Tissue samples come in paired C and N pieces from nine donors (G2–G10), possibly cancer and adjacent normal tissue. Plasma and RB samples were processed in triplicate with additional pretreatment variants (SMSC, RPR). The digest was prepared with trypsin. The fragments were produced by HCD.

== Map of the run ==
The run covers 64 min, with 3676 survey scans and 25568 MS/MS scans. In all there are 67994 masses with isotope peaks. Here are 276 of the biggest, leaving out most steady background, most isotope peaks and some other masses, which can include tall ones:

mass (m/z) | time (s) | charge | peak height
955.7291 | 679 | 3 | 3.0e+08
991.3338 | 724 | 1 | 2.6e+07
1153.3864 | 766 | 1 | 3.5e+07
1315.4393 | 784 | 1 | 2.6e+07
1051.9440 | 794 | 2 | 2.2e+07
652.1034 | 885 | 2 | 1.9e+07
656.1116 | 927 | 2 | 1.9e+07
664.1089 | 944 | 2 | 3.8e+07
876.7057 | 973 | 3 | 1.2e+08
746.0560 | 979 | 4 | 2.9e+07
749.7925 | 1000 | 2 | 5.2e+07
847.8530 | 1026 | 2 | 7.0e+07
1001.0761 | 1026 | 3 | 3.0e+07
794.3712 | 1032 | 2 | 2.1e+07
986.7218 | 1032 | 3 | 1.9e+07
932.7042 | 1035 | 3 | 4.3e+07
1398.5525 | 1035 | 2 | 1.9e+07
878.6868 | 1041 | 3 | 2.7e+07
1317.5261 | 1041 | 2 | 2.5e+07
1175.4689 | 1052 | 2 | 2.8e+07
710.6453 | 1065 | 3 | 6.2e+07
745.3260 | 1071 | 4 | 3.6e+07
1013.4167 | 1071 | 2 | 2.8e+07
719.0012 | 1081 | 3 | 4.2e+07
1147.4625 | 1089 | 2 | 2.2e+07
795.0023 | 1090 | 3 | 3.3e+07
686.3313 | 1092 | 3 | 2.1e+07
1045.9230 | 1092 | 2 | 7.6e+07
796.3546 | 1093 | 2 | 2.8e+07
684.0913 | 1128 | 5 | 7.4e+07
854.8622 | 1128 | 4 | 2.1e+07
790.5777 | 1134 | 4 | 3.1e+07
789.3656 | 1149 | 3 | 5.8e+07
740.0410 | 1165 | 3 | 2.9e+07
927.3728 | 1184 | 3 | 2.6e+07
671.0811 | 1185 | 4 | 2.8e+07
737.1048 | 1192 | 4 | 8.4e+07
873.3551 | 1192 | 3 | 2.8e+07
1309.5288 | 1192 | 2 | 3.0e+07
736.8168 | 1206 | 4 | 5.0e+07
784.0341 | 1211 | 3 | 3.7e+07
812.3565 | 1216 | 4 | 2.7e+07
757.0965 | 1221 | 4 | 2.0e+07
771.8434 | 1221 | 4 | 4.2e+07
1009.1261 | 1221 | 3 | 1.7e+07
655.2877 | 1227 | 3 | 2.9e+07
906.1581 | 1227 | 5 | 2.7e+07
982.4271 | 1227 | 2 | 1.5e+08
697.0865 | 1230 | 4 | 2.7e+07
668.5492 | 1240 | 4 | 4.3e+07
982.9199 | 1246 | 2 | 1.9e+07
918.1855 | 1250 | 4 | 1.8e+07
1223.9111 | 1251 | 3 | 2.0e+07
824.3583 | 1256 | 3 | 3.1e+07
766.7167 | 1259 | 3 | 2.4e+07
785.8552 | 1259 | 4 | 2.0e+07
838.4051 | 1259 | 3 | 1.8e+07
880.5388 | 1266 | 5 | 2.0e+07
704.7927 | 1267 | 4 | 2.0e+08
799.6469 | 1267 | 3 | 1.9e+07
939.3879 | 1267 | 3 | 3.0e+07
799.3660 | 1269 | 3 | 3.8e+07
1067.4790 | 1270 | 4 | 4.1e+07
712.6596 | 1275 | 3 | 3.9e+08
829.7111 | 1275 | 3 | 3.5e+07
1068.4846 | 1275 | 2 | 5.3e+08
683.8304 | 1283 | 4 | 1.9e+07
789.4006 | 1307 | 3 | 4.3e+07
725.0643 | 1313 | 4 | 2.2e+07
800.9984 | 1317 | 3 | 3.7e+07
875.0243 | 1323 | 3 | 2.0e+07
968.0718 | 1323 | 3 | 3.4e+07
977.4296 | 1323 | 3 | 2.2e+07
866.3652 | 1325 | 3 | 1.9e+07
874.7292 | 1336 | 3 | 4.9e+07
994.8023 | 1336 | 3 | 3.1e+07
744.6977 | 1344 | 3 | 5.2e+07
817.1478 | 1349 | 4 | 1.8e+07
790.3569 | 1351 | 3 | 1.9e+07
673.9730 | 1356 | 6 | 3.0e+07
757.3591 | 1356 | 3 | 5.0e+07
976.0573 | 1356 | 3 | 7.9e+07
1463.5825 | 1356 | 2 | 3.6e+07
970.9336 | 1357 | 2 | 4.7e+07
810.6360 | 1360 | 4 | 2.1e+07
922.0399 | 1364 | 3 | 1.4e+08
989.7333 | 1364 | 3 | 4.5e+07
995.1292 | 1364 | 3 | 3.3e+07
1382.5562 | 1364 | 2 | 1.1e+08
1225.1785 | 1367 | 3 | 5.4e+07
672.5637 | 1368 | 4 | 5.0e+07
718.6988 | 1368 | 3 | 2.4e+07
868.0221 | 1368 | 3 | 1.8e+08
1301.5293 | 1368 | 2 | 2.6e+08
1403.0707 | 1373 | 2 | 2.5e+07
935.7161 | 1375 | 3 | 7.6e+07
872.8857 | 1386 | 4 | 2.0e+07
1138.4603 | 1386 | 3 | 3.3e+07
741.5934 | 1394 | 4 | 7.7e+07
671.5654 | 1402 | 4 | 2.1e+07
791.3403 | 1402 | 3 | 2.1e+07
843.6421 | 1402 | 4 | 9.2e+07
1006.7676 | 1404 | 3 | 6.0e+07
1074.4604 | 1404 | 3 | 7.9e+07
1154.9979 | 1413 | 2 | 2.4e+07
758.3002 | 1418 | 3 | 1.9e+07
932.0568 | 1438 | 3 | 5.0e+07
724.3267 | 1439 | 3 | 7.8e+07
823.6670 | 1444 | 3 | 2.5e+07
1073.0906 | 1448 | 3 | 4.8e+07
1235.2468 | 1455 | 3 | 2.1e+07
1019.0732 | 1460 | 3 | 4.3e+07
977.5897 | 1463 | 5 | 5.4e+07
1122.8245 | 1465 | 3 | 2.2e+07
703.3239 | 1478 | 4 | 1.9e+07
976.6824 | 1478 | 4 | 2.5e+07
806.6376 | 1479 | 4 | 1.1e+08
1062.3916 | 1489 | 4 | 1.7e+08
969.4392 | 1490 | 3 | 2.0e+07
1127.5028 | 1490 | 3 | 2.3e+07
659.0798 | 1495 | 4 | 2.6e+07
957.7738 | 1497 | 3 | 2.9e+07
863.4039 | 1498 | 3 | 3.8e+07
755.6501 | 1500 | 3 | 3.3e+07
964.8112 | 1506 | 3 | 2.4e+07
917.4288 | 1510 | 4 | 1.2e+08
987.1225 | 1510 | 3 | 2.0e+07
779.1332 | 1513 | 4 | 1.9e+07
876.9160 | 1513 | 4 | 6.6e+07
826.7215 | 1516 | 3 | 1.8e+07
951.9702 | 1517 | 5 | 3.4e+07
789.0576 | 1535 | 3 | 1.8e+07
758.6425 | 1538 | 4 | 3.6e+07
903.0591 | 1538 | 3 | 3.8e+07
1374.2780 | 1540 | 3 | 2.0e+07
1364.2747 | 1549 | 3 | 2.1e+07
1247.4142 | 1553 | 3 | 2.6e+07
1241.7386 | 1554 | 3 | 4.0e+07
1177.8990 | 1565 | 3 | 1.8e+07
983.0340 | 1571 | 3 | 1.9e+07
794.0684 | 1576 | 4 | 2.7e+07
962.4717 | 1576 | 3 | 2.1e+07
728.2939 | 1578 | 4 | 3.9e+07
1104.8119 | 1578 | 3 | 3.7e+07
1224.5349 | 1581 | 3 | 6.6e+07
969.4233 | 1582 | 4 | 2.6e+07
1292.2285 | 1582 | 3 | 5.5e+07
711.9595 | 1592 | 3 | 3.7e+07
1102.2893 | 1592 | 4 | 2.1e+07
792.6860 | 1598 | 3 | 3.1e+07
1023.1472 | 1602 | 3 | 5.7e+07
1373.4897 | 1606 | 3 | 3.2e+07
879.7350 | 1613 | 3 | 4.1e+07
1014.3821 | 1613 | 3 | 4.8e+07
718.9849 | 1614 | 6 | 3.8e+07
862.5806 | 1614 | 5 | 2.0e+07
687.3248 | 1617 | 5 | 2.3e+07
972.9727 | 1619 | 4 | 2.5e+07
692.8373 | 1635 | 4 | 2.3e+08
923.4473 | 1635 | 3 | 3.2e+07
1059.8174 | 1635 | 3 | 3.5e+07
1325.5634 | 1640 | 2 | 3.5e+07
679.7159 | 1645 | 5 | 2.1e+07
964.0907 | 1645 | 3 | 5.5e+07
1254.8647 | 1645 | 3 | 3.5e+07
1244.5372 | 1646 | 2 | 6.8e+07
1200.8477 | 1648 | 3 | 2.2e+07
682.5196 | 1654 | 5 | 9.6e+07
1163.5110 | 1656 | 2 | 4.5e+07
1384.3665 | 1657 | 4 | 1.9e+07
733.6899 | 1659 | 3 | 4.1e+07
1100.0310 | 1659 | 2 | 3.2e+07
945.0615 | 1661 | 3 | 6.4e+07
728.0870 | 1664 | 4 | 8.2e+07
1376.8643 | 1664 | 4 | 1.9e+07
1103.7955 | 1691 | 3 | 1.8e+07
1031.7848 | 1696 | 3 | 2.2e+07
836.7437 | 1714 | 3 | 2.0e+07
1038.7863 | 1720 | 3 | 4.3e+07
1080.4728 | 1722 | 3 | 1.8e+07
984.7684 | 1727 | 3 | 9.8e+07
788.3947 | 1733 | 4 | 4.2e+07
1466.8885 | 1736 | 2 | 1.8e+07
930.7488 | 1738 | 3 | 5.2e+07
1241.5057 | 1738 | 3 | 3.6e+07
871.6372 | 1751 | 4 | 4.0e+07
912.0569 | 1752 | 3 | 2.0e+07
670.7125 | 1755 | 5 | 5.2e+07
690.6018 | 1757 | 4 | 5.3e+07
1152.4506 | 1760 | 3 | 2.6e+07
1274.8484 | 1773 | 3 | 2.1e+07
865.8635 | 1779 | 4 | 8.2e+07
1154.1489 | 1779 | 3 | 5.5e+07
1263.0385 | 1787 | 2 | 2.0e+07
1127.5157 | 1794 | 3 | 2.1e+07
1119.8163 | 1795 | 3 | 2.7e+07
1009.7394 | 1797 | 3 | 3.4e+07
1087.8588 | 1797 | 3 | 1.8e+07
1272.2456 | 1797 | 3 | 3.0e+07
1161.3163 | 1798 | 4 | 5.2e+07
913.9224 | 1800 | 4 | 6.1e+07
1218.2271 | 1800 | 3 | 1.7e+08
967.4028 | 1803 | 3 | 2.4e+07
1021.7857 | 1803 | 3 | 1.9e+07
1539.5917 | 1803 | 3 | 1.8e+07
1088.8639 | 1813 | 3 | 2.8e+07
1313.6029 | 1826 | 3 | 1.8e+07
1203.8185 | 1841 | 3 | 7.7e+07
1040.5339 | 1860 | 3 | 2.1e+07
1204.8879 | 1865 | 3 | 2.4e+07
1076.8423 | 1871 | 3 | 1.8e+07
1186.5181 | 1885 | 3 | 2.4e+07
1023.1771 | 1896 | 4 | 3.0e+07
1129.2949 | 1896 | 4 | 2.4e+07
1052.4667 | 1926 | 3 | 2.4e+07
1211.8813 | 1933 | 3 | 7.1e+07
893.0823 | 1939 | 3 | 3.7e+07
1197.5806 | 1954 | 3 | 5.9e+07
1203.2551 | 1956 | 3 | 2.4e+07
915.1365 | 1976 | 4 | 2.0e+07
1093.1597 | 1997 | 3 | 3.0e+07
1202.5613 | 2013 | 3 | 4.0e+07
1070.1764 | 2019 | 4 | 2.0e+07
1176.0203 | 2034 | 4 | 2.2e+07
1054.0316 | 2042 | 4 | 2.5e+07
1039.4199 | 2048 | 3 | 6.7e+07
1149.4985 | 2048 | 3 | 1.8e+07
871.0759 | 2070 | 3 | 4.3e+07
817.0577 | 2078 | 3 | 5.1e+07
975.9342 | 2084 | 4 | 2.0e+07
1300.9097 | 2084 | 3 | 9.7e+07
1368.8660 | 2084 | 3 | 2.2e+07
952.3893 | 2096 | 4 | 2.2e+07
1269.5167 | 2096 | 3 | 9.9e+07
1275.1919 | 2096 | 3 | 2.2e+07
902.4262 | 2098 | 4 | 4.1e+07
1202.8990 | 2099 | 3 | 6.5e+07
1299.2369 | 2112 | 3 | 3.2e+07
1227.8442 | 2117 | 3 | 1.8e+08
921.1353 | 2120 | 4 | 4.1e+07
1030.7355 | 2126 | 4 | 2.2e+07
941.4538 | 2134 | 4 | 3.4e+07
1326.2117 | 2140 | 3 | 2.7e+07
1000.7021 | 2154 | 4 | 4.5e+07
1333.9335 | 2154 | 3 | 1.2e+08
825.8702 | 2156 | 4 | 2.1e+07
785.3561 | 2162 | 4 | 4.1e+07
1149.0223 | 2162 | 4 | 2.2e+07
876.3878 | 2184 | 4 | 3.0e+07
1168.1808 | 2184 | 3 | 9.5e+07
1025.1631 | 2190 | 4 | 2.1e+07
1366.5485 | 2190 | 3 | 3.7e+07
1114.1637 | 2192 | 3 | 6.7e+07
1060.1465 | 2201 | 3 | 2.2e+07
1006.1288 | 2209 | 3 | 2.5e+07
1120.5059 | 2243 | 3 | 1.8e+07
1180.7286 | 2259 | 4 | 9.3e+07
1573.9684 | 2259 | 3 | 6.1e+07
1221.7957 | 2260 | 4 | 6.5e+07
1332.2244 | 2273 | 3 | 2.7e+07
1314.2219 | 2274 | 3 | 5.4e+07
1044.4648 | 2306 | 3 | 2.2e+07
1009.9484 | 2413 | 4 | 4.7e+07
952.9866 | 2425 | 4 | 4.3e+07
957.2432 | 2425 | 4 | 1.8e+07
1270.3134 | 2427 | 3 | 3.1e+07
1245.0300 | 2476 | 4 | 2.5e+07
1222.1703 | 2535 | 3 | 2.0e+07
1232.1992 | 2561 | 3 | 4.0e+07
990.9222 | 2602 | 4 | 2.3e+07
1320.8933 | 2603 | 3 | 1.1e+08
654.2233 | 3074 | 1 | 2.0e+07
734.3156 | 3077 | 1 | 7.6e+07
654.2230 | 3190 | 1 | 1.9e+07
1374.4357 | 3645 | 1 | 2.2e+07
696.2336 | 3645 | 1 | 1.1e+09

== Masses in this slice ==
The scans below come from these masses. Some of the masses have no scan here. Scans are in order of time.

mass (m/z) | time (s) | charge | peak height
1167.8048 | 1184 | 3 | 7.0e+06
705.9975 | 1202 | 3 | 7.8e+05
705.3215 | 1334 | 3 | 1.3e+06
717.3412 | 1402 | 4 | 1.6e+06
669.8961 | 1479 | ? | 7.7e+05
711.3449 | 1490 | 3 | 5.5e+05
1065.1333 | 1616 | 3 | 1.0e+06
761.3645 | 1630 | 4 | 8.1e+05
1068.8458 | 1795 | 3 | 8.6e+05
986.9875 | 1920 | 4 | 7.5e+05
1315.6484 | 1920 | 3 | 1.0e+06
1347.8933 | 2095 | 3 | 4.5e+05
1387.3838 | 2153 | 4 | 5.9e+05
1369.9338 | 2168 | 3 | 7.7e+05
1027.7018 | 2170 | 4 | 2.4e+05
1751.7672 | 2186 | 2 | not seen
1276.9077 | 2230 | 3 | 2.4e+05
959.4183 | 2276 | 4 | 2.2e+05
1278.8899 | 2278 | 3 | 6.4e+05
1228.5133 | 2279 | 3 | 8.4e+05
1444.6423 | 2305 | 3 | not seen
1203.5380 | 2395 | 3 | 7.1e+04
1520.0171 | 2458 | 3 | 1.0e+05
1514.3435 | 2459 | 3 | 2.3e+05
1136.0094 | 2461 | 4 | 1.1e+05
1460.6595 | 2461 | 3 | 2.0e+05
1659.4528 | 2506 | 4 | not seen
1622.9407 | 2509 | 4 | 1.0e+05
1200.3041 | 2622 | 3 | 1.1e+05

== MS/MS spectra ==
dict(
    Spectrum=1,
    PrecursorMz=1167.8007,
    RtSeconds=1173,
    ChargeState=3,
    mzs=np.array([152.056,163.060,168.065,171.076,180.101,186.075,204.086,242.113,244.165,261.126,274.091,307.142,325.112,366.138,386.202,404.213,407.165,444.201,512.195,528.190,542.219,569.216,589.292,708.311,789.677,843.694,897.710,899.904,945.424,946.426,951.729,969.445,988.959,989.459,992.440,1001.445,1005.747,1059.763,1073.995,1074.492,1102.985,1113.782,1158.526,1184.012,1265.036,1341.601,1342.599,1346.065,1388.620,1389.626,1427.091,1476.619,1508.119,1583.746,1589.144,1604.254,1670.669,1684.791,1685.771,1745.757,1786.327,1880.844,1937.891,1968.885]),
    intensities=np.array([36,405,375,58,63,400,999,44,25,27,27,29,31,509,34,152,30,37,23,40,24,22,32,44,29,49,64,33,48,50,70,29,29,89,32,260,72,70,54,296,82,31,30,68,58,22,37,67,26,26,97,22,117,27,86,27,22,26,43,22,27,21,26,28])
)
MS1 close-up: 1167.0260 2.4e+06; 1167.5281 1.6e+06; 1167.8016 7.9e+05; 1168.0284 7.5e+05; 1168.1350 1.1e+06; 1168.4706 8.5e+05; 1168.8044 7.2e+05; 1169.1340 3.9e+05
Fragment ions: 307.142: y2 +C[+57.0215]K | 444.201: y3 +H | 708.311: y5 +TY | 261.126: b2 +LM[+15.9949] | 1074.492: b10-NH3 | 168.065: HexNAc-2H2O | 186.075: HexNAc-H2O | 204.086: HexNAc | 366.138: HexHexNAc | 528.190: Hex2HexNAc | 789.677: Y3 3+ | 843.694: Y4 3+ | 897.710: Y5 3+ | 899.904: Y0 2+ | 1001.445: Y1 2+ | 1102.985: Y2 2+ | 1184.012: Y3 2+ | 1265.036: Y4 2+ | 1346.065: Y5 2+
ID: LM[+15.9949]STEASQNITYHC[+57.0215]K carrying about 1703 Da of N-glycan of unsettled composition (0.90)

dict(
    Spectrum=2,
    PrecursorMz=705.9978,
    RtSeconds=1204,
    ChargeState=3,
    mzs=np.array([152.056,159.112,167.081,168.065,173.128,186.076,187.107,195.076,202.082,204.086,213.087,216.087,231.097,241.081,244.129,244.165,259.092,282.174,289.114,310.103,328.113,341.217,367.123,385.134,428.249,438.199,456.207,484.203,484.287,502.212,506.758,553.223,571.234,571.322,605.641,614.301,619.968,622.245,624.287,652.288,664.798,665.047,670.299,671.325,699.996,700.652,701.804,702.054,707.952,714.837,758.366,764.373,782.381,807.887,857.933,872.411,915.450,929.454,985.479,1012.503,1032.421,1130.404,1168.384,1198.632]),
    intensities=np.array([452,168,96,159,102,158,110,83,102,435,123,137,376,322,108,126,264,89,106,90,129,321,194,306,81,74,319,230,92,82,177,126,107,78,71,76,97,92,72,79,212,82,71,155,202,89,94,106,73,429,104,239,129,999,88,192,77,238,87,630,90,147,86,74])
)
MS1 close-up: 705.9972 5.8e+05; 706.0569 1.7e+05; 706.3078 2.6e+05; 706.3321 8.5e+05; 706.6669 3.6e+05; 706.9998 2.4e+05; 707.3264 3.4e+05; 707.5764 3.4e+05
Fragment ions: 484.287: y4 | 571.322: y5 +S | 915.450: y8 +TNE | 1012.503: y9 +P | 506.758: y9 2+ | 614.301: y11 2+ +SQ | 671.325: y12 2+ +N | 714.837: y13 2+ +S | 764.373: y14 2+ +V | 807.887: y15 2+ +S | 929.454: y18 2+ +SGV | 619.968: y18 3+ | 259.092: b2 +EE | 502.212: b5 +SGV | 241.081: b2-H2O | 328.113: b3-H2O | 385.134: b4-H2O | 484.203: b5-H2O | 571.234: b6-H2O | 670.299: b7-H2O | 231.097: a2 | 699.996: prec-H2O 3+ | 159.112: int. VS-CO | 187.107: int. VS | 202.082: int. SN | 244.129: int. SGV | 289.114: int. SNS
ID: EESGVSVSNSQPTNESHSIK (0.99)

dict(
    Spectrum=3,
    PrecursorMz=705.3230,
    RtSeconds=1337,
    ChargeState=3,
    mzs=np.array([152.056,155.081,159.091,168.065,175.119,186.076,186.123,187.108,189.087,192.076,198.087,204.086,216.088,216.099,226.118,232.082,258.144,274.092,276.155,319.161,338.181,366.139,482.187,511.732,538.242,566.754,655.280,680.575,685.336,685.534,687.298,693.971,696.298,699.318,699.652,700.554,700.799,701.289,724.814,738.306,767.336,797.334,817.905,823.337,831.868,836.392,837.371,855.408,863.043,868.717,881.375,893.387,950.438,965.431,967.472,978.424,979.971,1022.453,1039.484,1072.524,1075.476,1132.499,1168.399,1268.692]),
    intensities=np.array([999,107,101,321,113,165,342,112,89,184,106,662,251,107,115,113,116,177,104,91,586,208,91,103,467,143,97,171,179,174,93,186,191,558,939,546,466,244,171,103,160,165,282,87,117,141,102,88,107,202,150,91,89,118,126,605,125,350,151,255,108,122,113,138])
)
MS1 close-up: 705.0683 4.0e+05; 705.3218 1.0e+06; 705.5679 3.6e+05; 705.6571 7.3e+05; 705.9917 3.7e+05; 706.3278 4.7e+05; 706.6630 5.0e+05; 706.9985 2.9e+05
Fragment ions: 175.119: y1 +R | 338.181: y2 +Y | 696.298: y5 +NED | 767.336: y6 +A | 881.375: y7 +N | 978.424: y8 +P | 1075.476: y9 +P | 538.242: y9 2+ | 1132.499: y10 +G | 566.754: y10 2+ | 893.387: y16 2+ | 216.099: b2 +QS | 1039.484: b10 | 198.087: b2-H2O | 836.392: b8-H2O | 837.371: b8-NH3 | 965.431: b9-NH3 | 1022.453: b10-NH3 | 511.732: b10-NH3 2+ | 699.318: prec-H2O 3+ | 699.652: prec-NH3 3+
ID: QSLSVHDSQGPPNANEDYR (0.99)

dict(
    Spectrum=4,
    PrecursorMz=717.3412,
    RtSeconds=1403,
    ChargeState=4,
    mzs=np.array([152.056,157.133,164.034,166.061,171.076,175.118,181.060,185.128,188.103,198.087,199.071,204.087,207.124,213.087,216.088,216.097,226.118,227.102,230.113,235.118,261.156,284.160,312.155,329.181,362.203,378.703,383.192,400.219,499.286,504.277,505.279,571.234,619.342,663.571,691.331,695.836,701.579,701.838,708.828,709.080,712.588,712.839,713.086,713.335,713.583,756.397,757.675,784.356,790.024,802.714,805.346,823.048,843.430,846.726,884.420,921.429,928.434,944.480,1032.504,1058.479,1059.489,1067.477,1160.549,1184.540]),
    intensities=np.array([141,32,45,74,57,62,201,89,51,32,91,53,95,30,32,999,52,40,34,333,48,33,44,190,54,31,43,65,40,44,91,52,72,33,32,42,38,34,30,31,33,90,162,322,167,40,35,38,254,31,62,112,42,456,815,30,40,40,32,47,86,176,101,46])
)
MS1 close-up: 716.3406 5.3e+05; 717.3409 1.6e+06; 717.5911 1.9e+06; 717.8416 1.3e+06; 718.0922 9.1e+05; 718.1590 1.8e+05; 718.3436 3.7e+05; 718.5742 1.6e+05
Fragment ions: 261.156: y2 +NK | 362.203: y3 +T | 619.342: y6 +SGI | 756.397: y7 +H | 378.703: y7 2+ | 843.430: y8 +S | 944.480: y9 +T | 1160.549: y11 +TD | 1067.477: y20 2+ | 757.675: y21 3+ +H | 1184.540: y22 2+ +P | 790.024: y22 3+ | 823.048: y23 3+ +V | 846.726: y24 3+ +A | 884.420: y25 3+ +L | 663.571: y25 4+ | 216.097: b2 +SQ | 329.181: b3 +L | 400.219: b4 +A | 499.286: b5 +V | 695.836: b13 2+ | 1058.479: y20-H2O 2+ | 198.087: b2-H2O | 199.071: b2-NH3 | 312.155: b3-NH3 | 383.192: b4-NH3 | 188.103: a2 | 712.839: prec-H2O 4+ | 713.086: prec-NH3 4+ | 157.133: int. LA-CO | 185.128: int. LA | 207.124: int. PH-CO | 227.102: int. PE | 230.113: int. TQ | 235.118: int. PH | 571.234: int. PETQD | 713.335: prec-NH3 4+ 13C | 713.583: prec-NH3 4+ 13C2
ID: SQLAVPHPETQDSSTQTDTSHSGITNK (0.99)

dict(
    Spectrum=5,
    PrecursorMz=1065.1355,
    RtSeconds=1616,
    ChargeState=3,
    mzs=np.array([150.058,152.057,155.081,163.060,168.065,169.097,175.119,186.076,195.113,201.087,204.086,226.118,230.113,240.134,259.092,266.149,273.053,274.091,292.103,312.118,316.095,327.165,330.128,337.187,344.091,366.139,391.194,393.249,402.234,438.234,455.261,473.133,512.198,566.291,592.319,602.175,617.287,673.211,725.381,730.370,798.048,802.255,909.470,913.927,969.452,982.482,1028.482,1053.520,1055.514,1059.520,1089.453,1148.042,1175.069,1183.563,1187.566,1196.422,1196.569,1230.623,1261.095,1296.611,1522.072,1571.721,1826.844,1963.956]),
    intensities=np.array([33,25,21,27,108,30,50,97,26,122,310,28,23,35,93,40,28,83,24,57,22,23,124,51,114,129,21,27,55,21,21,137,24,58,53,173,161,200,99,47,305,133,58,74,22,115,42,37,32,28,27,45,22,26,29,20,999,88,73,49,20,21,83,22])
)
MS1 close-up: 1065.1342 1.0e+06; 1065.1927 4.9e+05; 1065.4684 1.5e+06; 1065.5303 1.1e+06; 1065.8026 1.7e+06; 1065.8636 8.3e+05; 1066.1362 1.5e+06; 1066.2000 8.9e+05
Fragment ions: 175.119: y1 +R | 391.194: y3 +SE | 617.287: y5 +PE | 730.370: y6 +L | 1055.514: y9 +TSH | 1183.563: y10 +Q | 1826.844: y16 | 913.927: y16 2+ | 1028.482: y18 2+ +TQ | 1148.042: y21 2+ +PAA | 1196.569: y22 2+ +P | 1261.095: y23 2+ +E | 1296.611: y24 2+ +A | 273.053: b2 +C[+39.9949]E | 344.091: b3 +A | 473.133: b4 +E | 602.175: b5 +E | 673.211: b6 +A | 802.255: b7 +E | 969.452: y17-NH3 2+ | 1187.566: y22-H2O 2+ | 316.095: a3 | 169.097: int. PA | 195.113: int. PP | 201.087: int. EA | 226.118: int. QP | 230.113: int. TQ | 240.134: int. PAA | 259.092: int. EE | 266.149: int. PPA | 312.118: int. EAE-H2O | 327.165: int. TQP | 330.128: int. EAE | 337.187: int. PPAA | 438.234: int. PPAAT | 566.291: int. PPAATQ
ID: C[+39.9949]EAEEAEPPAATQPQTSETQTSHLPESER (0.75)

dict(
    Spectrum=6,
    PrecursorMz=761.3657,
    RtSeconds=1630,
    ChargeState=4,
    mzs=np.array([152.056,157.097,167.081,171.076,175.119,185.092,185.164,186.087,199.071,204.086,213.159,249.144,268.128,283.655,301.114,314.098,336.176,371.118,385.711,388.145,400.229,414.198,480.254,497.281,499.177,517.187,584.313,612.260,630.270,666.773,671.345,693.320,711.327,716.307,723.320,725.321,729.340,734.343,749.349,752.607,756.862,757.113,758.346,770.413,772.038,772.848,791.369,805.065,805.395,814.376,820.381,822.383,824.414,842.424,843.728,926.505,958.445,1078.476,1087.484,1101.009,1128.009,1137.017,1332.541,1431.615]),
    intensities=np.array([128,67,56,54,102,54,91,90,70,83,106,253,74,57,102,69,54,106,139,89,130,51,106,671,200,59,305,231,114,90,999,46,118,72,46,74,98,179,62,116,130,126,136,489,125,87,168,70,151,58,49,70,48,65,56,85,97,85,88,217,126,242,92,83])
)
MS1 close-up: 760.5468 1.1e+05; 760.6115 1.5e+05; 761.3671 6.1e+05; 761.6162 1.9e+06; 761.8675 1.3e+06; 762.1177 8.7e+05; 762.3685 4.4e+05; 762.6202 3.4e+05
Fragment ions: 175.119: y1 +R | 400.229: y3 +PQ | 497.281: y4 +P | 249.144: y4 2+ | 584.313: y5 +S | 671.345: y6 +S | 336.176: y6 2+ | 770.413: y7 +V | 385.711: y7 2+ | 926.505: y9 +GV | 958.445: y18 2+ | 1101.009: y21 2+ +PST | 734.343: y21 3+ | 772.038: y22 3+ +L | 805.065: y23 3+ +V | 517.187: b5 | 630.270: b6 +L | 729.340: b7 +V | 842.424: b8 +L | 1087.484: b21 2+ | 725.321: b21 3+ | 1137.017: b22 2+ +V | 758.346: b22 3+ | 791.369: b23 3+ +V | 820.381: b24 3+ +S | 480.254: y4-NH3 | 283.655: y5-H2O 2+ | 199.071: b2-H2O | 314.098: b3-H2O | 371.118: b4-H2O | 499.177: b5-H2O | 612.260: b6-H2O | 711.327: b7-H2O | 824.414: b8-H2O | 1078.476: b21-H2O 2+ | 1128.009: b22-H2O 2+ | 756.862: prec-H2O 4+ | 757.113: prec-NH3 4+ | 157.097: int. GV | 167.081: int. PS-H2O | 185.092: int. PS | 185.164: int. LV-CO | 186.087: int. GQ | 213.159: int. LV | 301.114: int. DGQ | 388.145: int. SDGQ | 414.198: int. DGQL | 805.395: y23 3+ 13C
ID: ESDGQLVLPSTPAHTHSDEDGVVSSPPQR (0.90)

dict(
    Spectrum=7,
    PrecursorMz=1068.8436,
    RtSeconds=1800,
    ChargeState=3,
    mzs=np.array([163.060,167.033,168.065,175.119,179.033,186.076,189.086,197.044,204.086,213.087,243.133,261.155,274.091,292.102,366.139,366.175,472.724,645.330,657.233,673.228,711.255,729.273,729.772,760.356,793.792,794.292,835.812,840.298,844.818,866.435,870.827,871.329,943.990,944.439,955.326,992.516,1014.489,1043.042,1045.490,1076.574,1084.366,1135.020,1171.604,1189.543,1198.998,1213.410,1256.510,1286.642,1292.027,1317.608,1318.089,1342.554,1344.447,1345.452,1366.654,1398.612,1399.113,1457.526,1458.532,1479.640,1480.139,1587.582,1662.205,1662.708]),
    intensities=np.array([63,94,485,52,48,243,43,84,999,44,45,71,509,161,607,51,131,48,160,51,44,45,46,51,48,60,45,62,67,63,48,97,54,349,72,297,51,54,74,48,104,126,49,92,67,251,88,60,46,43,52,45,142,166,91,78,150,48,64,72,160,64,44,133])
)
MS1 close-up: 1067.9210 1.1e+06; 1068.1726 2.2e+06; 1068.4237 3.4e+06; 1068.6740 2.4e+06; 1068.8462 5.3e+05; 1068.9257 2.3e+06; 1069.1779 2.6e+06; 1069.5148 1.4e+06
Fragment ions: 175.119: y1 +R | 866.435: y7 | 1076.574: y9 +PI | 943.990: y16 2+ | 992.516: y17 2+ +P | 1043.042: y18 2+ +T | 1286.642: y22 2+ | 1366.654: y23 2+ +C[+57.0215] | 189.086: b2 +ST
ID: STGNLC[+57.0215]TEEQTPPPRPEAYPIPTQTYTR (0.90)

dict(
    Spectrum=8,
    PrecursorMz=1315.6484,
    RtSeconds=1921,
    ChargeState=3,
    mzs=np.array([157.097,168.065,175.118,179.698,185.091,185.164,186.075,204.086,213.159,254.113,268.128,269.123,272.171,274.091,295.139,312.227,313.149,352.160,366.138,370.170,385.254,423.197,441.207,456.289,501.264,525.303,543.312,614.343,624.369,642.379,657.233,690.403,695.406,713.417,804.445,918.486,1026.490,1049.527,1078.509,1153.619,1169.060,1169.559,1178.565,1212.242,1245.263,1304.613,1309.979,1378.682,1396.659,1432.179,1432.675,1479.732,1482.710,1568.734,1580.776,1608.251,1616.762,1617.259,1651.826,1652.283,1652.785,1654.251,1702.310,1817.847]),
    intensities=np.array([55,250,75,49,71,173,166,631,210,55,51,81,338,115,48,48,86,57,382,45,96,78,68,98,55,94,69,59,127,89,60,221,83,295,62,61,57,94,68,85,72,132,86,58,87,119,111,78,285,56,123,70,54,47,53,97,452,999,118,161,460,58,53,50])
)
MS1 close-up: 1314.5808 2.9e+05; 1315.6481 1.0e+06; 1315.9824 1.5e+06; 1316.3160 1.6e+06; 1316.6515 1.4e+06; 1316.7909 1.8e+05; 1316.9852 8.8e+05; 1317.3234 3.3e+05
Fragment ions: 175.118: y1 +R | 272.171: y2 +P | 385.254: y3 +I | 690.403: y6 +PHA | 804.445: y7 +N | 918.486: y8 +N | 1049.527: y9 +M | 1178.565: y10 +E | 1378.682: y12 +SL | 1479.732: y13 +T | 1580.776: y14 +T | 1651.826: y15 +A | 1026.490: y19 2+ | 1169.060: y22 2+ +PTS | 1304.613: y25 2+ +PSS | 1396.659: y27 2+ +PS | 1432.179: y28 2+ +A | 1482.710: y29 2+ +T | 1616.762: y32 2+ +PGN | 1652.283: y33 2+ +A | 213.159: b2 +IV | 312.227: b3 +V | 543.312: b6 +GSS | 642.379: b7 +V | 713.417: b8 +A | 1153.619: b13 | 1608.251: y32-NH3 2+ | 525.303: b6-H2O | 624.369: b7-H2O | 695.406: b8-H2O | 185.164: a2 | 1309.979: prec-NH3 3+ | 157.097: int. VG | 185.091: int. PS | 269.123: int. PGN | 370.170: int. PGNT | 441.207: int. PGNTA | 1169.559: y22 2+ 13C | 1432.675: y28 2+ 13C | 1617.259: y32 2+ 13C | 1652.785: y33 2+ 13C
ID: IVVGSSVAPGNTAPSPSSPTSPTSDATTSLEMNNPHAIPR (0.99)

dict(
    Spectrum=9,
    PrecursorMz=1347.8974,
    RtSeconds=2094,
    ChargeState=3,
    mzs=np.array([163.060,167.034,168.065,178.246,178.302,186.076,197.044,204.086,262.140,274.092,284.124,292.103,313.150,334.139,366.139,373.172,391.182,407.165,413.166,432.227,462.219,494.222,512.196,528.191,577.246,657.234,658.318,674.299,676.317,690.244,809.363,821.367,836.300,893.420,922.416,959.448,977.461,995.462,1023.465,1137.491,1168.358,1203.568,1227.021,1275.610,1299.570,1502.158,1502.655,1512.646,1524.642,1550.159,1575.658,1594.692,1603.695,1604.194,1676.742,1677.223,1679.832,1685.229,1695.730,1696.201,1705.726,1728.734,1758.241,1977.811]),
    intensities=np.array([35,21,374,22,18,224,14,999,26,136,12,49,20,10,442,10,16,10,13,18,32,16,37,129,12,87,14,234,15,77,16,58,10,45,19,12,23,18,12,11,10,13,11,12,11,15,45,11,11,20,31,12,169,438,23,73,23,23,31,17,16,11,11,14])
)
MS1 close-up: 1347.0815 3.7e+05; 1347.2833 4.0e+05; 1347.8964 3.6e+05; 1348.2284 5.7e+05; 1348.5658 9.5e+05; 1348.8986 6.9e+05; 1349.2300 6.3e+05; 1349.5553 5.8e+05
Fragment ions: 262.140: y2 +DK | 391.182: y3 +E | 462.219: y4 +A | 577.246: y5 +D | 674.299: y6 +P | 821.367: y7 +F | 922.416: y8 +T | 1023.465: y9 +T | 1524.642: y14 | 494.222: b5 | 809.363: b8 +SID | 995.462: b10 +SV | 373.172: y3-H2O | 313.150: b4-H2O | 977.461: b10-H2O | 1676.742: b16-H2O | 168.065: HexNAc-2H2O | 186.076: HexNAc-H2O | 204.086: HexNAc | 366.139: HexHexNAc | 512.196: HexHexNAcFuc | 528.191: Hex2HexNAc | 1502.158: Y0 2+ | 1603.695: Y1 2+ | 284.124: int. PDA | 413.166: int. PDAE | 1502.655: Y0 2+ 13C | 1604.194: Y1 2+ 13C
ID: AASTYSIDSVSFSYNTGDNTTFPDAEDK plus an N-glycan near 1038 Da; its composition is open (0.90)

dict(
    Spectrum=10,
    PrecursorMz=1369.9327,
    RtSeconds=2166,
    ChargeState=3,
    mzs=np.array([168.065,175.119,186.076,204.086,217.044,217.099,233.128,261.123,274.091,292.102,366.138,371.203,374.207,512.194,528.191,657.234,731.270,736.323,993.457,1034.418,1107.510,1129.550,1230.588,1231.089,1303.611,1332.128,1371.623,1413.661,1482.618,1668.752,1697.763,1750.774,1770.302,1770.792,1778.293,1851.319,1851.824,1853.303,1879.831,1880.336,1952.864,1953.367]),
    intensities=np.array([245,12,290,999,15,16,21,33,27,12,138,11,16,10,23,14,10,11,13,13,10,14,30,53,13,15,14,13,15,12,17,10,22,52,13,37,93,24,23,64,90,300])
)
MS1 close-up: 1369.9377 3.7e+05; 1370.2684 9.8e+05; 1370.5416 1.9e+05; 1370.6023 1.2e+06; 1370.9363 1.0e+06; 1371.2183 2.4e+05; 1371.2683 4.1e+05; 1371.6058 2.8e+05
Fragment ions: 371.203: y3 +HSK | 736.323: y6 +SYD | 993.457: y9 +GSL | 1107.510: y10 +N | 1303.611: y12-NH3 | 168.065: HexNAc-2H2O | 186.076: HexNAc-H2O | 204.086: HexNAc | 366.138: HexHexNAc | 512.194: HexHexNAcFuc | 528.191: Hex2HexNAc | 1230.588: Y1 2+ | 1332.128: Y2 2+ | 233.128: int. PY-CO | 261.123: int. PY | 374.207: int. PYI | 1231.089: Y1 2+ 13C
ID: VFPYISVMVNNGSLSYDHSK carrying about 1851 Da of N-glycan of unsettled composition (0.90)

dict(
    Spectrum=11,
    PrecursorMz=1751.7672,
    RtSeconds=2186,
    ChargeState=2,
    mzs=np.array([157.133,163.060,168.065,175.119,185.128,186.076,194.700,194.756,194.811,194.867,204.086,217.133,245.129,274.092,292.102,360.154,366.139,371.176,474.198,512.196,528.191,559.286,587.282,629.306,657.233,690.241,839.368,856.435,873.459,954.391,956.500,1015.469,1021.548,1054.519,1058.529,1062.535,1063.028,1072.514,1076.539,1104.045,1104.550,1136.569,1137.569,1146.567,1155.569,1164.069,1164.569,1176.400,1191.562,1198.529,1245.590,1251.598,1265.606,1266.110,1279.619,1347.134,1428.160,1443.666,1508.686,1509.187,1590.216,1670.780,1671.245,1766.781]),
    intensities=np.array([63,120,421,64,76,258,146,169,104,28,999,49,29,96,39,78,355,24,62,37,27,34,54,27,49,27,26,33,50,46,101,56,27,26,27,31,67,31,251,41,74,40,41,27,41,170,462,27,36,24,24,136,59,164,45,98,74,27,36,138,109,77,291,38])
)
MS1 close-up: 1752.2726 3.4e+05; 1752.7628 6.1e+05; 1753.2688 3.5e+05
Fragment ions: 175.119: y1 +R | 873.459: y7 | 185.128: b2 +AL | 1021.548: b9 | 1136.569: b10 +D | 1251.598: b11 +D | 1508.686: b13 +PC[+57.0215] | 856.435: y7-NH3 | 157.133: a2 | 168.065: HexNAc-2H2O | 186.076: HexNAc-H2O | 204.086: HexNAc | 366.139: HexHexNAc | 528.191: Hex2HexNAc | 1062.535: Y0 2+ | 1164.069: Y1 2+ | 1265.606: Y2 2+ | 217.133: int. PF-CO | 245.129: int. PF | 360.154: int. PFD | 371.176: int. PC[+57.0215]L | 474.198: int. PFDN | 587.282: int. PFDNL | 1063.028: Y0 2+ 13C | 1137.569: b10 13C | 1164.569: Y1 2+ 13C | 1266.110: Y2 2+ 13C
ID: ALLPFDNLHDDPC[+57.0215]LLTNR plus an N-glycan near 1378 Da; its composition is open (0.90)

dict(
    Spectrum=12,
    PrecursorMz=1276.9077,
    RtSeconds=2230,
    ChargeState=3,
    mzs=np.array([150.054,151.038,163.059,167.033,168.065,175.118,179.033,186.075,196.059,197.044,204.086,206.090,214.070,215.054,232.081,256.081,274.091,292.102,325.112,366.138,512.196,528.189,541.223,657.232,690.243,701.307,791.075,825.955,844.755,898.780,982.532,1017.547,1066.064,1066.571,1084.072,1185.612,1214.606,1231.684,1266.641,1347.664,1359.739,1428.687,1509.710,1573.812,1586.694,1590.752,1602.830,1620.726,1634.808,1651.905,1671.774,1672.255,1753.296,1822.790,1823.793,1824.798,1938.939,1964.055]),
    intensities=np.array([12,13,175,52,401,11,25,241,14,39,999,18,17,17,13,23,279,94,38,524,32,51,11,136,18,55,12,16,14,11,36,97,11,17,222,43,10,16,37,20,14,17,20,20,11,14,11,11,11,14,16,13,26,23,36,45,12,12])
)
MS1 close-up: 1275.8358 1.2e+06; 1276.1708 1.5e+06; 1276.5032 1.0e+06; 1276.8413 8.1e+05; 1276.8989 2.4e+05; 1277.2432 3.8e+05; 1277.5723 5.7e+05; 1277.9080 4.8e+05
Fragment ions: 1017.547: y8 | 1231.684: y10 +TI | 1359.739: y11 +Q | 1573.812: b13 | 168.065: HexNAc-2H2O | 186.075: HexNAc-H2O | 204.086: HexNAc | 366.138: HexHexNAc | 528.189: Hex2HexNAc | 844.755: Y3 3+ | 898.780: Y4 3+ | 982.532: Y0 2+ | 1084.072: Y1 2+ | 1185.612: Y2 2+ | 1266.641: Y3 2+ | 1347.664: Y4 2+ | 1428.687: Y5 2+ | 1964.055: Y0
ID: NYTLLQTIPPFERPFK with an N-glycan of about 1865 Da, composition not settled (0.90)

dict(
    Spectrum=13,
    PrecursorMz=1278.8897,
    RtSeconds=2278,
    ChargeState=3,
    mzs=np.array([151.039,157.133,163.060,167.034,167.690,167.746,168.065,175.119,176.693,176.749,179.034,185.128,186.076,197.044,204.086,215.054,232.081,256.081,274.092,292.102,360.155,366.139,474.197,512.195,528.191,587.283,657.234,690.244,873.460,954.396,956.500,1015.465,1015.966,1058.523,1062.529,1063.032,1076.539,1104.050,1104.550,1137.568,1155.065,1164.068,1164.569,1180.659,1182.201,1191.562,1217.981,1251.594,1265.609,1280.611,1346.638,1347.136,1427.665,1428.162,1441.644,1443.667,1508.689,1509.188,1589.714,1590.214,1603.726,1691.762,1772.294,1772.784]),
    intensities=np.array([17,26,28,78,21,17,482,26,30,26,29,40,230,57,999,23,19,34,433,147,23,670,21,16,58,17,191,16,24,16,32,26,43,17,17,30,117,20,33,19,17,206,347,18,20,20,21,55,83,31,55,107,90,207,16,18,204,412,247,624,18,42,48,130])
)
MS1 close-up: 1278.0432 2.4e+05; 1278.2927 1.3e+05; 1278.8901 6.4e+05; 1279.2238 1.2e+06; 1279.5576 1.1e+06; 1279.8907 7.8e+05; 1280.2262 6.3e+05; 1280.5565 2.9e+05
Fragment ions: 175.119: y1 +R | 873.460: y7 | 185.128: b2 +AL | 1251.594: b11 | 1508.689: b13 +PC[+57.0215] | 157.133: a2 | 168.065: HexNAc-2H2O | 186.076: HexNAc-H2O | 204.086: HexNAc | 274.092: NeuAc-H2O | 292.102: NeuAc | 366.139: HexHexNAc | 528.191: Hex2HexNAc | 657.234: HexHexNAcNeuAc | 1062.529: Y0 2+ | 1164.068: Y1 2+ | 1265.609: Y2 2+ | 1346.638: Y3 2+ | 1427.665: Y4 2+ | 360.155: int. PFD | 474.197: int. PFDN | 587.283: int. PFDNL | 1063.032: Y0 2+ 13C | 1164.569: Y1 2+ 13C | 1347.136: Y3 2+ 13C | 1428.162: Y4 2+ 13C
ID: ALLPFDNLHDDPC[+57.0215]LLTNR with an N-glycan of about 1711 Da, composition not settled (0.90)

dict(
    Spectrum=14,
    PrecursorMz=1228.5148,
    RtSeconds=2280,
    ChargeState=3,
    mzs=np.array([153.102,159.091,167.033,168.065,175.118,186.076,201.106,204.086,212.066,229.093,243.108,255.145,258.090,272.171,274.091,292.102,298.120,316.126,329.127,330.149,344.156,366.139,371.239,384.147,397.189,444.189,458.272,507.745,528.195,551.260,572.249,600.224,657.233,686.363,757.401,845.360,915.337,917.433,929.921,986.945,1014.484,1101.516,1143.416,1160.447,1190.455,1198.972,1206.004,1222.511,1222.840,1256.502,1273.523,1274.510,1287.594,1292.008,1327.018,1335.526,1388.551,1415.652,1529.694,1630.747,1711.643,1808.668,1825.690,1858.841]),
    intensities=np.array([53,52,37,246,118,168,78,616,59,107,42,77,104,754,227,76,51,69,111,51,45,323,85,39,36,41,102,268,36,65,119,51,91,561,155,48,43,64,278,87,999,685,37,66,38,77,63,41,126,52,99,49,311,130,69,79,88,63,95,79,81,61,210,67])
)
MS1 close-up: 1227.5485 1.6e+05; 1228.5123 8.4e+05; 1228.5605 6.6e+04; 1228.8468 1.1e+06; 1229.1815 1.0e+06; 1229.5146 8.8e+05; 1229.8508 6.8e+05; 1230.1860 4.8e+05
Fragment ions: 175.118: y1 +R | 272.171: y2 +P | 371.239: y3 +V | 458.272: y4 +S | 686.363: y6 +PM | 757.401: y7 +A | 917.433: y8 +C[+57.0215] | 1014.484: y9 +P | 507.745: y9 2+ | 1101.516: y10 +S | 551.260: y10 2+ | 1287.594: y11 +W | 1415.652: y12 +Q | 1529.694: y13 +N | 1630.747: y14 +T | 1858.841: y16 +PM | 929.921: y16 2+ | 986.945: y17 2+ +N | 1206.004: y20 2+ +DC[+57.0215]Y | 229.093: b2 +NN | 316.126: b3 +S | 915.337: b9 | 1160.447: b12 +SSA | 1273.523: b13 +L | 1388.551: b14 +D | 1711.643: b16 +C[+57.0215]Y | 1825.690: b17 +N | 255.145: y2-NH3 | 212.066: b2-NH3 | 1143.416: b12-NH3 | 1256.502: b13-NH3 | 1808.668: b17-NH3 | 1222.511: prec-H2O 3+ | 1222.840: prec-NH3 3+ | 243.108: int. NQ | 258.090: int. PC[+57.0215] | 329.127: int. PC[+57.0215]A | 330.149: int. PMT | 344.156: int. TNQ | 444.189: int. NPMT | 572.249: int. PMTNQ | 600.224: int. PDGNTD | 159.091: Imm-W
ID: NNSPDGNTDSSALDC[+57.0215]YNPMTNQWSPC[+57.0215]APMSVPR (0.99)

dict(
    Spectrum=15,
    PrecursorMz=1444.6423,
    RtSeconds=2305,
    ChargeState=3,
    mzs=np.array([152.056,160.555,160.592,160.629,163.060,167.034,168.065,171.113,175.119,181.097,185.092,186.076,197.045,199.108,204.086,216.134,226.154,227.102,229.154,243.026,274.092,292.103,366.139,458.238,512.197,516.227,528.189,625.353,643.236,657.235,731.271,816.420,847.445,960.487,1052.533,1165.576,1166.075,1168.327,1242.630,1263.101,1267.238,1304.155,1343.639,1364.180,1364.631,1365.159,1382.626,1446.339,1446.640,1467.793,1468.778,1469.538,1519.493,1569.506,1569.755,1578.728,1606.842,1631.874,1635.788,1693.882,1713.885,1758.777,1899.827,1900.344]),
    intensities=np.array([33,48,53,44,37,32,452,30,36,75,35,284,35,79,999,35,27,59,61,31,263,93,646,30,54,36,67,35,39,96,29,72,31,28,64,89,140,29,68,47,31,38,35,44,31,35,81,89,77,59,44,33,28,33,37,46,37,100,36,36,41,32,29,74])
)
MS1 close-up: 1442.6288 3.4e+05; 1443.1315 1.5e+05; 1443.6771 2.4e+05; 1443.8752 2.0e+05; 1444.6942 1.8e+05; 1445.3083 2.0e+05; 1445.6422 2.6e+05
Fragment ions: 175.119: y1 +R | 816.420: y7 | 1242.630: y11 | 1467.793: y13 +PK | 1693.882: y15 +PE | 847.445: y15 2+ | 960.487: y17 2+ +PE | 1052.533: y19 2+ +PS | 1165.576: y21 2+ +PE | 1343.639: y25 2+ | 1578.728: y29 2+ | 1899.827: y34 2+ | 1758.777: b32 2+ | 1263.101: y23-NH3 2+ | 516.227: b5-H2O | 1166.075: y21 2+ 13C | 1900.344: y34 2+ 13C
ID: GMPTFPWDEDPEEDGSPDPEPSPEPEPKPSLEPNTSLER (0.90)

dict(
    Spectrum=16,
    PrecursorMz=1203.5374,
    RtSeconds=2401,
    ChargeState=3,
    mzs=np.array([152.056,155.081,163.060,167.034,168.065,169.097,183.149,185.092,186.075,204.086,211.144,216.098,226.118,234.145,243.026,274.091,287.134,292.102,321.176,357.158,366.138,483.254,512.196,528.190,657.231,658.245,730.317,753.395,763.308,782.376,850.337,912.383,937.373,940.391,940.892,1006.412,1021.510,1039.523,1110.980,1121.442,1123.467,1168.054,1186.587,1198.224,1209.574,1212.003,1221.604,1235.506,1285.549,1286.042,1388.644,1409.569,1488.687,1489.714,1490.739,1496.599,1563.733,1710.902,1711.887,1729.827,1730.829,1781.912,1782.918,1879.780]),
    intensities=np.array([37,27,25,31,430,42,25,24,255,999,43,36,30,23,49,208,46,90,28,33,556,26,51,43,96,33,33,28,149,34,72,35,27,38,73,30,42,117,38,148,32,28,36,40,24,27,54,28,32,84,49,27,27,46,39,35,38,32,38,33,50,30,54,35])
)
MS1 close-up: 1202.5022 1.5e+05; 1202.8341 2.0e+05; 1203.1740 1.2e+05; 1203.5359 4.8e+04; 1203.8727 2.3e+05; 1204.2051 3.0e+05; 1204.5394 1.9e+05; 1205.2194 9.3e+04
Fragment ions: 234.145: y2 +SK | 321.176: y3 +S | 763.308: y7 | 850.337: y8 +S | 937.373: y9 +S | 1235.506: y12 +NPS | 1409.569: y14 +SS | 1496.599: y15 +S | 1879.780: y20 | 940.391: y20 2+ | 1110.980: y23 2+ +PLM | 1212.003: y25 2+ +SD | 1285.549: y26 2+ +F | 216.098: b2 +SQ | 287.134: b3 +A | 483.254: b5 +PV | 730.317: b7 +C[+57.0215]S | 1039.523: b10 +PLV | 1186.587: b11 +F | 1388.644: b13 +SD | 1729.827: b16 +PLM | 1021.510: b10-H2O | 226.118: int. GPA | 357.158: int. PVC[+57.0215] | 940.892: y20 2+ 13C | 1286.042: y26 2+ 13C | 1730.829: b16 13C
ID: SQAPVC[+57.0215]SPLVFSDPLMGPASASSSNPSSSPDDDSSK (0.90)

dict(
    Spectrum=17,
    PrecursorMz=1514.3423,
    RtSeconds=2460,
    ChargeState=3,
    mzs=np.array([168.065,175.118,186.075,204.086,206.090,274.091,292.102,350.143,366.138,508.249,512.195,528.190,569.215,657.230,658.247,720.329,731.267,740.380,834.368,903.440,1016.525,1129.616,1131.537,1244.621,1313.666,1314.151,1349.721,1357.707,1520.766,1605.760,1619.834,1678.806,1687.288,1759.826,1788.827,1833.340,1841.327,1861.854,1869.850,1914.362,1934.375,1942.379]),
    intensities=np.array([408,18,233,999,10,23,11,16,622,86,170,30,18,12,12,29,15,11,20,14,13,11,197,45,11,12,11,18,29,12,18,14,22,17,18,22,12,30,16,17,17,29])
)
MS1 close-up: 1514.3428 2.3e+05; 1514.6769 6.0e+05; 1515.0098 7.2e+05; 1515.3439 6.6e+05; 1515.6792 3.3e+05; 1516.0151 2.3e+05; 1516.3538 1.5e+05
Fragment ions: none made
ID: no reliable match

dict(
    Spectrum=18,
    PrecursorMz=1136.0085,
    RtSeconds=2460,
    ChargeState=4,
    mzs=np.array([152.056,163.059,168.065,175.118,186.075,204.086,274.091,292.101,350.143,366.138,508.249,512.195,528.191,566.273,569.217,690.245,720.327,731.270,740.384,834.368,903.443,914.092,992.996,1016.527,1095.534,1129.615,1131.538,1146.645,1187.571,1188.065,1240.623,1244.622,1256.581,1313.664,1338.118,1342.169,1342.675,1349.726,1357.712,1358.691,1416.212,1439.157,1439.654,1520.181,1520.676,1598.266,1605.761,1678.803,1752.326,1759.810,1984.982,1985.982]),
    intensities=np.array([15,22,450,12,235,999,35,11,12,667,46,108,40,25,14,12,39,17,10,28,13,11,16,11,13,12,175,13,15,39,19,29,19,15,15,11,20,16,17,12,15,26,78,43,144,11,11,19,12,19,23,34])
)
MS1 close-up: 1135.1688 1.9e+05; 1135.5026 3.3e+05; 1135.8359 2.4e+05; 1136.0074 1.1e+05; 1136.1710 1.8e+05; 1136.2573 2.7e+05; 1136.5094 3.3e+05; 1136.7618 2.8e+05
Fragment ions: 175.118: y1 +R | 508.249: y4 +GFE | 720.327: y6 +PD | 834.368: y7 +N | 1131.538: y10 +PSL | 566.273: y10 2+ | 1244.622: y11 +L | 1357.712: y12 +L | 1146.645: b10 | 740.384: b7-NH3 | 903.443: b8-NH3 | 1016.527: b9-NH3 | 1129.615: b10-NH3 | 168.065: HexNAc-2H2O | 186.075: HexNAc-H2O | 204.086: HexNAc | 274.091: NeuAc-H2O | 292.101: NeuAc | 366.138: HexHexNAc | 512.195: HexHexNAcFuc | 528.191: Hex2HexNAc | 1240.623: Y1 2+ | 1313.664: Y1+Fuc 2+ | 1342.169: Y2 2+ | 1342.675: Y2 2+ 13C
ID: LLN[+2262.8143]TTDVYLLPSLNPDGFER picked at isotope +1 (0.90)

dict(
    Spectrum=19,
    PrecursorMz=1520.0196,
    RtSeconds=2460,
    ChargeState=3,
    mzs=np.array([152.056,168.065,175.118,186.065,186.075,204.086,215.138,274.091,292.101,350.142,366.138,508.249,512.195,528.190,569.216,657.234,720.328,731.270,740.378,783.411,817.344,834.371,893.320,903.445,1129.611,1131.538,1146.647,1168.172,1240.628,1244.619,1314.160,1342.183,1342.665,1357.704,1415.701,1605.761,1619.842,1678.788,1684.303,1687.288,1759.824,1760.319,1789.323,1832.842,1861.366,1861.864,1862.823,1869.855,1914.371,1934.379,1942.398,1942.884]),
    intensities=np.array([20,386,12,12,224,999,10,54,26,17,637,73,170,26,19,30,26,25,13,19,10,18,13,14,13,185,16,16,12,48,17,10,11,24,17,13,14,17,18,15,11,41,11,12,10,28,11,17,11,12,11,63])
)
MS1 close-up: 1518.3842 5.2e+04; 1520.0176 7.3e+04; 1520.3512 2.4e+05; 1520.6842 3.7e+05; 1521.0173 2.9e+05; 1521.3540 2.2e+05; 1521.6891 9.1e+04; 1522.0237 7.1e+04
Fragment ions: none made
ID: no peptide assigned

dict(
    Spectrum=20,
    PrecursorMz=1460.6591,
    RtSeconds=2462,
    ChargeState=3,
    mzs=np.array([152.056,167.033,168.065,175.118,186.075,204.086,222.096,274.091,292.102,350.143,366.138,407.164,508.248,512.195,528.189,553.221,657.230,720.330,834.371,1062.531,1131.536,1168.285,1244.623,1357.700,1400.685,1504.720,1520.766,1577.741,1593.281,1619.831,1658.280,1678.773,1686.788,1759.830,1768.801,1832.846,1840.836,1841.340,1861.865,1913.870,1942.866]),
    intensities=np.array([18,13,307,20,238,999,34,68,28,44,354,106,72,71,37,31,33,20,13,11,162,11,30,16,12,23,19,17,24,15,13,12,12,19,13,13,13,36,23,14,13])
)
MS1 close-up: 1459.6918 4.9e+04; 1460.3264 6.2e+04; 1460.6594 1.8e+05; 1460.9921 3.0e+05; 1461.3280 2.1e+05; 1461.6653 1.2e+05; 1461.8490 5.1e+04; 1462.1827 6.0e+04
Fragment ions: none made
ID: no peptide assigned

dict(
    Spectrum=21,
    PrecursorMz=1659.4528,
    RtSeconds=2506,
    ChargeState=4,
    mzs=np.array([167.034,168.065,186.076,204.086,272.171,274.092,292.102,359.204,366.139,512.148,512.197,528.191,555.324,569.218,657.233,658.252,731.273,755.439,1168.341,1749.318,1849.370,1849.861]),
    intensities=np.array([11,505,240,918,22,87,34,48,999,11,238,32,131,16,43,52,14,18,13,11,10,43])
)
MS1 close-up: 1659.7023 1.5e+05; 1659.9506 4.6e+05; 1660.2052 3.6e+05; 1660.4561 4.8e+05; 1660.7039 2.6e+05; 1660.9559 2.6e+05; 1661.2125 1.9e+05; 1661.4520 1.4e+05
Fragment ions: none made
ID: no peptide assigned

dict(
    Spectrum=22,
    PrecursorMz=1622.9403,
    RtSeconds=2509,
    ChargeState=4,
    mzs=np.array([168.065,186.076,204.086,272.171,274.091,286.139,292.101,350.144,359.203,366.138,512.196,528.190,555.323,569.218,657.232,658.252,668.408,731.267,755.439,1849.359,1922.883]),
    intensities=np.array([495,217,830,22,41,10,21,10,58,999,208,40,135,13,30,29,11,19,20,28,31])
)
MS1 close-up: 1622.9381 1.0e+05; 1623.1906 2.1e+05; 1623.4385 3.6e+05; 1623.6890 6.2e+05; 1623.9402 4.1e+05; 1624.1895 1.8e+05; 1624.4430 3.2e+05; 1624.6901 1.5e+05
Fragment ions: none made
ID: no confident match

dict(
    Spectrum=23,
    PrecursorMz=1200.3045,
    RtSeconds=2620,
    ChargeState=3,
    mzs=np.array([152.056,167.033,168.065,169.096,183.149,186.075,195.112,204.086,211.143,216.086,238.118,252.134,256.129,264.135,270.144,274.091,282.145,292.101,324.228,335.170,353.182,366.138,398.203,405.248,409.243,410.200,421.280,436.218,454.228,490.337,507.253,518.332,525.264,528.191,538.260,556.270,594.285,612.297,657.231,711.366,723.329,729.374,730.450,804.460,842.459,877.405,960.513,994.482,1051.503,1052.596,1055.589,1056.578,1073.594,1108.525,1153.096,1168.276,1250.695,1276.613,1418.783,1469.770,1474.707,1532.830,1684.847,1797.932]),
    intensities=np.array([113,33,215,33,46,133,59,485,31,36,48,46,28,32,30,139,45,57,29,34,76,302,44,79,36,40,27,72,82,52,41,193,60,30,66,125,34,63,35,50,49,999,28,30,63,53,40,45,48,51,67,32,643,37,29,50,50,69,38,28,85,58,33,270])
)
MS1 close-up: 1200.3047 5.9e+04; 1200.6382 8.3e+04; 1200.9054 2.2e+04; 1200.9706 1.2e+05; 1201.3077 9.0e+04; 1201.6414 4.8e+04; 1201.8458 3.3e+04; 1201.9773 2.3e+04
Fragment ions: 729.374: y8 | 842.459: y9 +L | 1052.596: y11 +PL | 1250.695: y13 +PT | 1418.783: y15 +PA | 1532.830: y17 +GG | 256.129: b3 +ASP | 556.270: b6 +ATQ | 960.513: b10 | 1073.594: b11 +L | 711.366: y8-H2O | 238.118: b3-H2O | 410.200: b5-H2O | 538.260: b6-H2O | 1055.589: b11-H2O | 1056.578: b11-NH3 | 252.134: int. PAT-H2O | 264.135: int. PPS-H2O | 270.144: int. PAT | 282.145: int. PPS | 324.228: int. PLL | 353.182: int. PPSA | 398.203: int. PATQ | 405.248: int. PPPL | 409.243: int. PTPL | 421.280: int. PPLL | 454.228: int. PPSAT | 518.332: int. PPPLL | 525.264: int. PPSATA
ID: ASPATQPPPLLPPSATGPDATVGGPAPTPLLPPSATASV (0.90)

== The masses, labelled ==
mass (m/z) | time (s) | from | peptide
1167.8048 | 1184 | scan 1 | LM[+15.9949]STEASQNITYHC[+57.0215]K carrying about 1703 Da of N-glycan of unsettled composition
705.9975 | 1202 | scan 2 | EESGVSVSNSQPTNESHSIK
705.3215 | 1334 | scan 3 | QSLSVHDSQGPPNANEDYR
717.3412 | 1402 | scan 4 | SQLAVPHPETQDSSTQTDTSHSGITNK
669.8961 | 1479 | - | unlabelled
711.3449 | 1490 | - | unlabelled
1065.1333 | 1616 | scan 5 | C[+39.9949]EAEEAEPPAATQPQTSETQTSHLPESER (uncertain)
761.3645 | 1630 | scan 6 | ESDGQLVLPSTPAHTHSDEDGVVSSPPQR
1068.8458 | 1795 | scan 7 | STGNLC[+57.0215]TEEQTPPPRPEAYPIPTQTYTR
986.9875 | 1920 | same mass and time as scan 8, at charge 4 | IVVGSSVAPGNTAPSPSSPTSPTSDATTSLEMNNPHAIPR
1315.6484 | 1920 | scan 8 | IVVGSSVAPGNTAPSPSSPTSPTSDATTSLEMNNPHAIPR
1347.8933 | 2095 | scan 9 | AASTYSIDSVSFSYNTGDNTTFPDAEDK, glycosylated (about 1038 Da of glycan, composition uncertain)
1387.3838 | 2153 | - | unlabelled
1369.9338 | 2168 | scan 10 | VFPYISVMVNNGSLSYDHSK, glycosylated (about 1851 Da of glycan, composition uncertain)
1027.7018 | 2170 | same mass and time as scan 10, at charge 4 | VFPYISVMVNNGSLSYDHSK plus an N-glycan near 1851 Da; its composition is open
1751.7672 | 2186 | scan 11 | ALLPFDNLHDDPC[+57.0215]LLTNR carrying about 1378 Da of N-glycan of unsettled composition
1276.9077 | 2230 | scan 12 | NYTLLQTIPPFERPFK plus an N-glycan near 1865 Da; its composition is open
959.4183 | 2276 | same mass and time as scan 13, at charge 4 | ALLPFDNLHDDPC[+57.0215]LLTNR plus an N-glycan near 1711 Da; its composition is open
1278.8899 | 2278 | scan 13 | ALLPFDNLHDDPC[+57.0215]LLTNR, glycosylated (about 1711 Da of glycan, composition uncertain)
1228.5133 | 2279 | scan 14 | NNSPDGNTDSSALDC[+57.0215]YNPMTNQWSPC[+57.0215]APMSVPR
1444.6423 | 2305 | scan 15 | GMPTFPWDEDPEEDGSPDPEPSPEPEPKPSLEPNTSLER
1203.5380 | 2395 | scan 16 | SQAPVC[+57.0215]SPLVFSDPLMGPASASSSNPSSSPDDDSSK
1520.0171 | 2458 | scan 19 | unlabelled
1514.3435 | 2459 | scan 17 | unlabelled
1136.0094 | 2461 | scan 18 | LLN[+2262.8143]TTDVYLLPSLNPDGFER picked at isotope +1
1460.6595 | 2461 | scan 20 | unlabelled
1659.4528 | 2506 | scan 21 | unlabelled
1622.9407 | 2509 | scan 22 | unlabelled
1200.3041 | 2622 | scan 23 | ASPATQPPPLLPPSATGPDATVGGPAPTPLLPPSATASV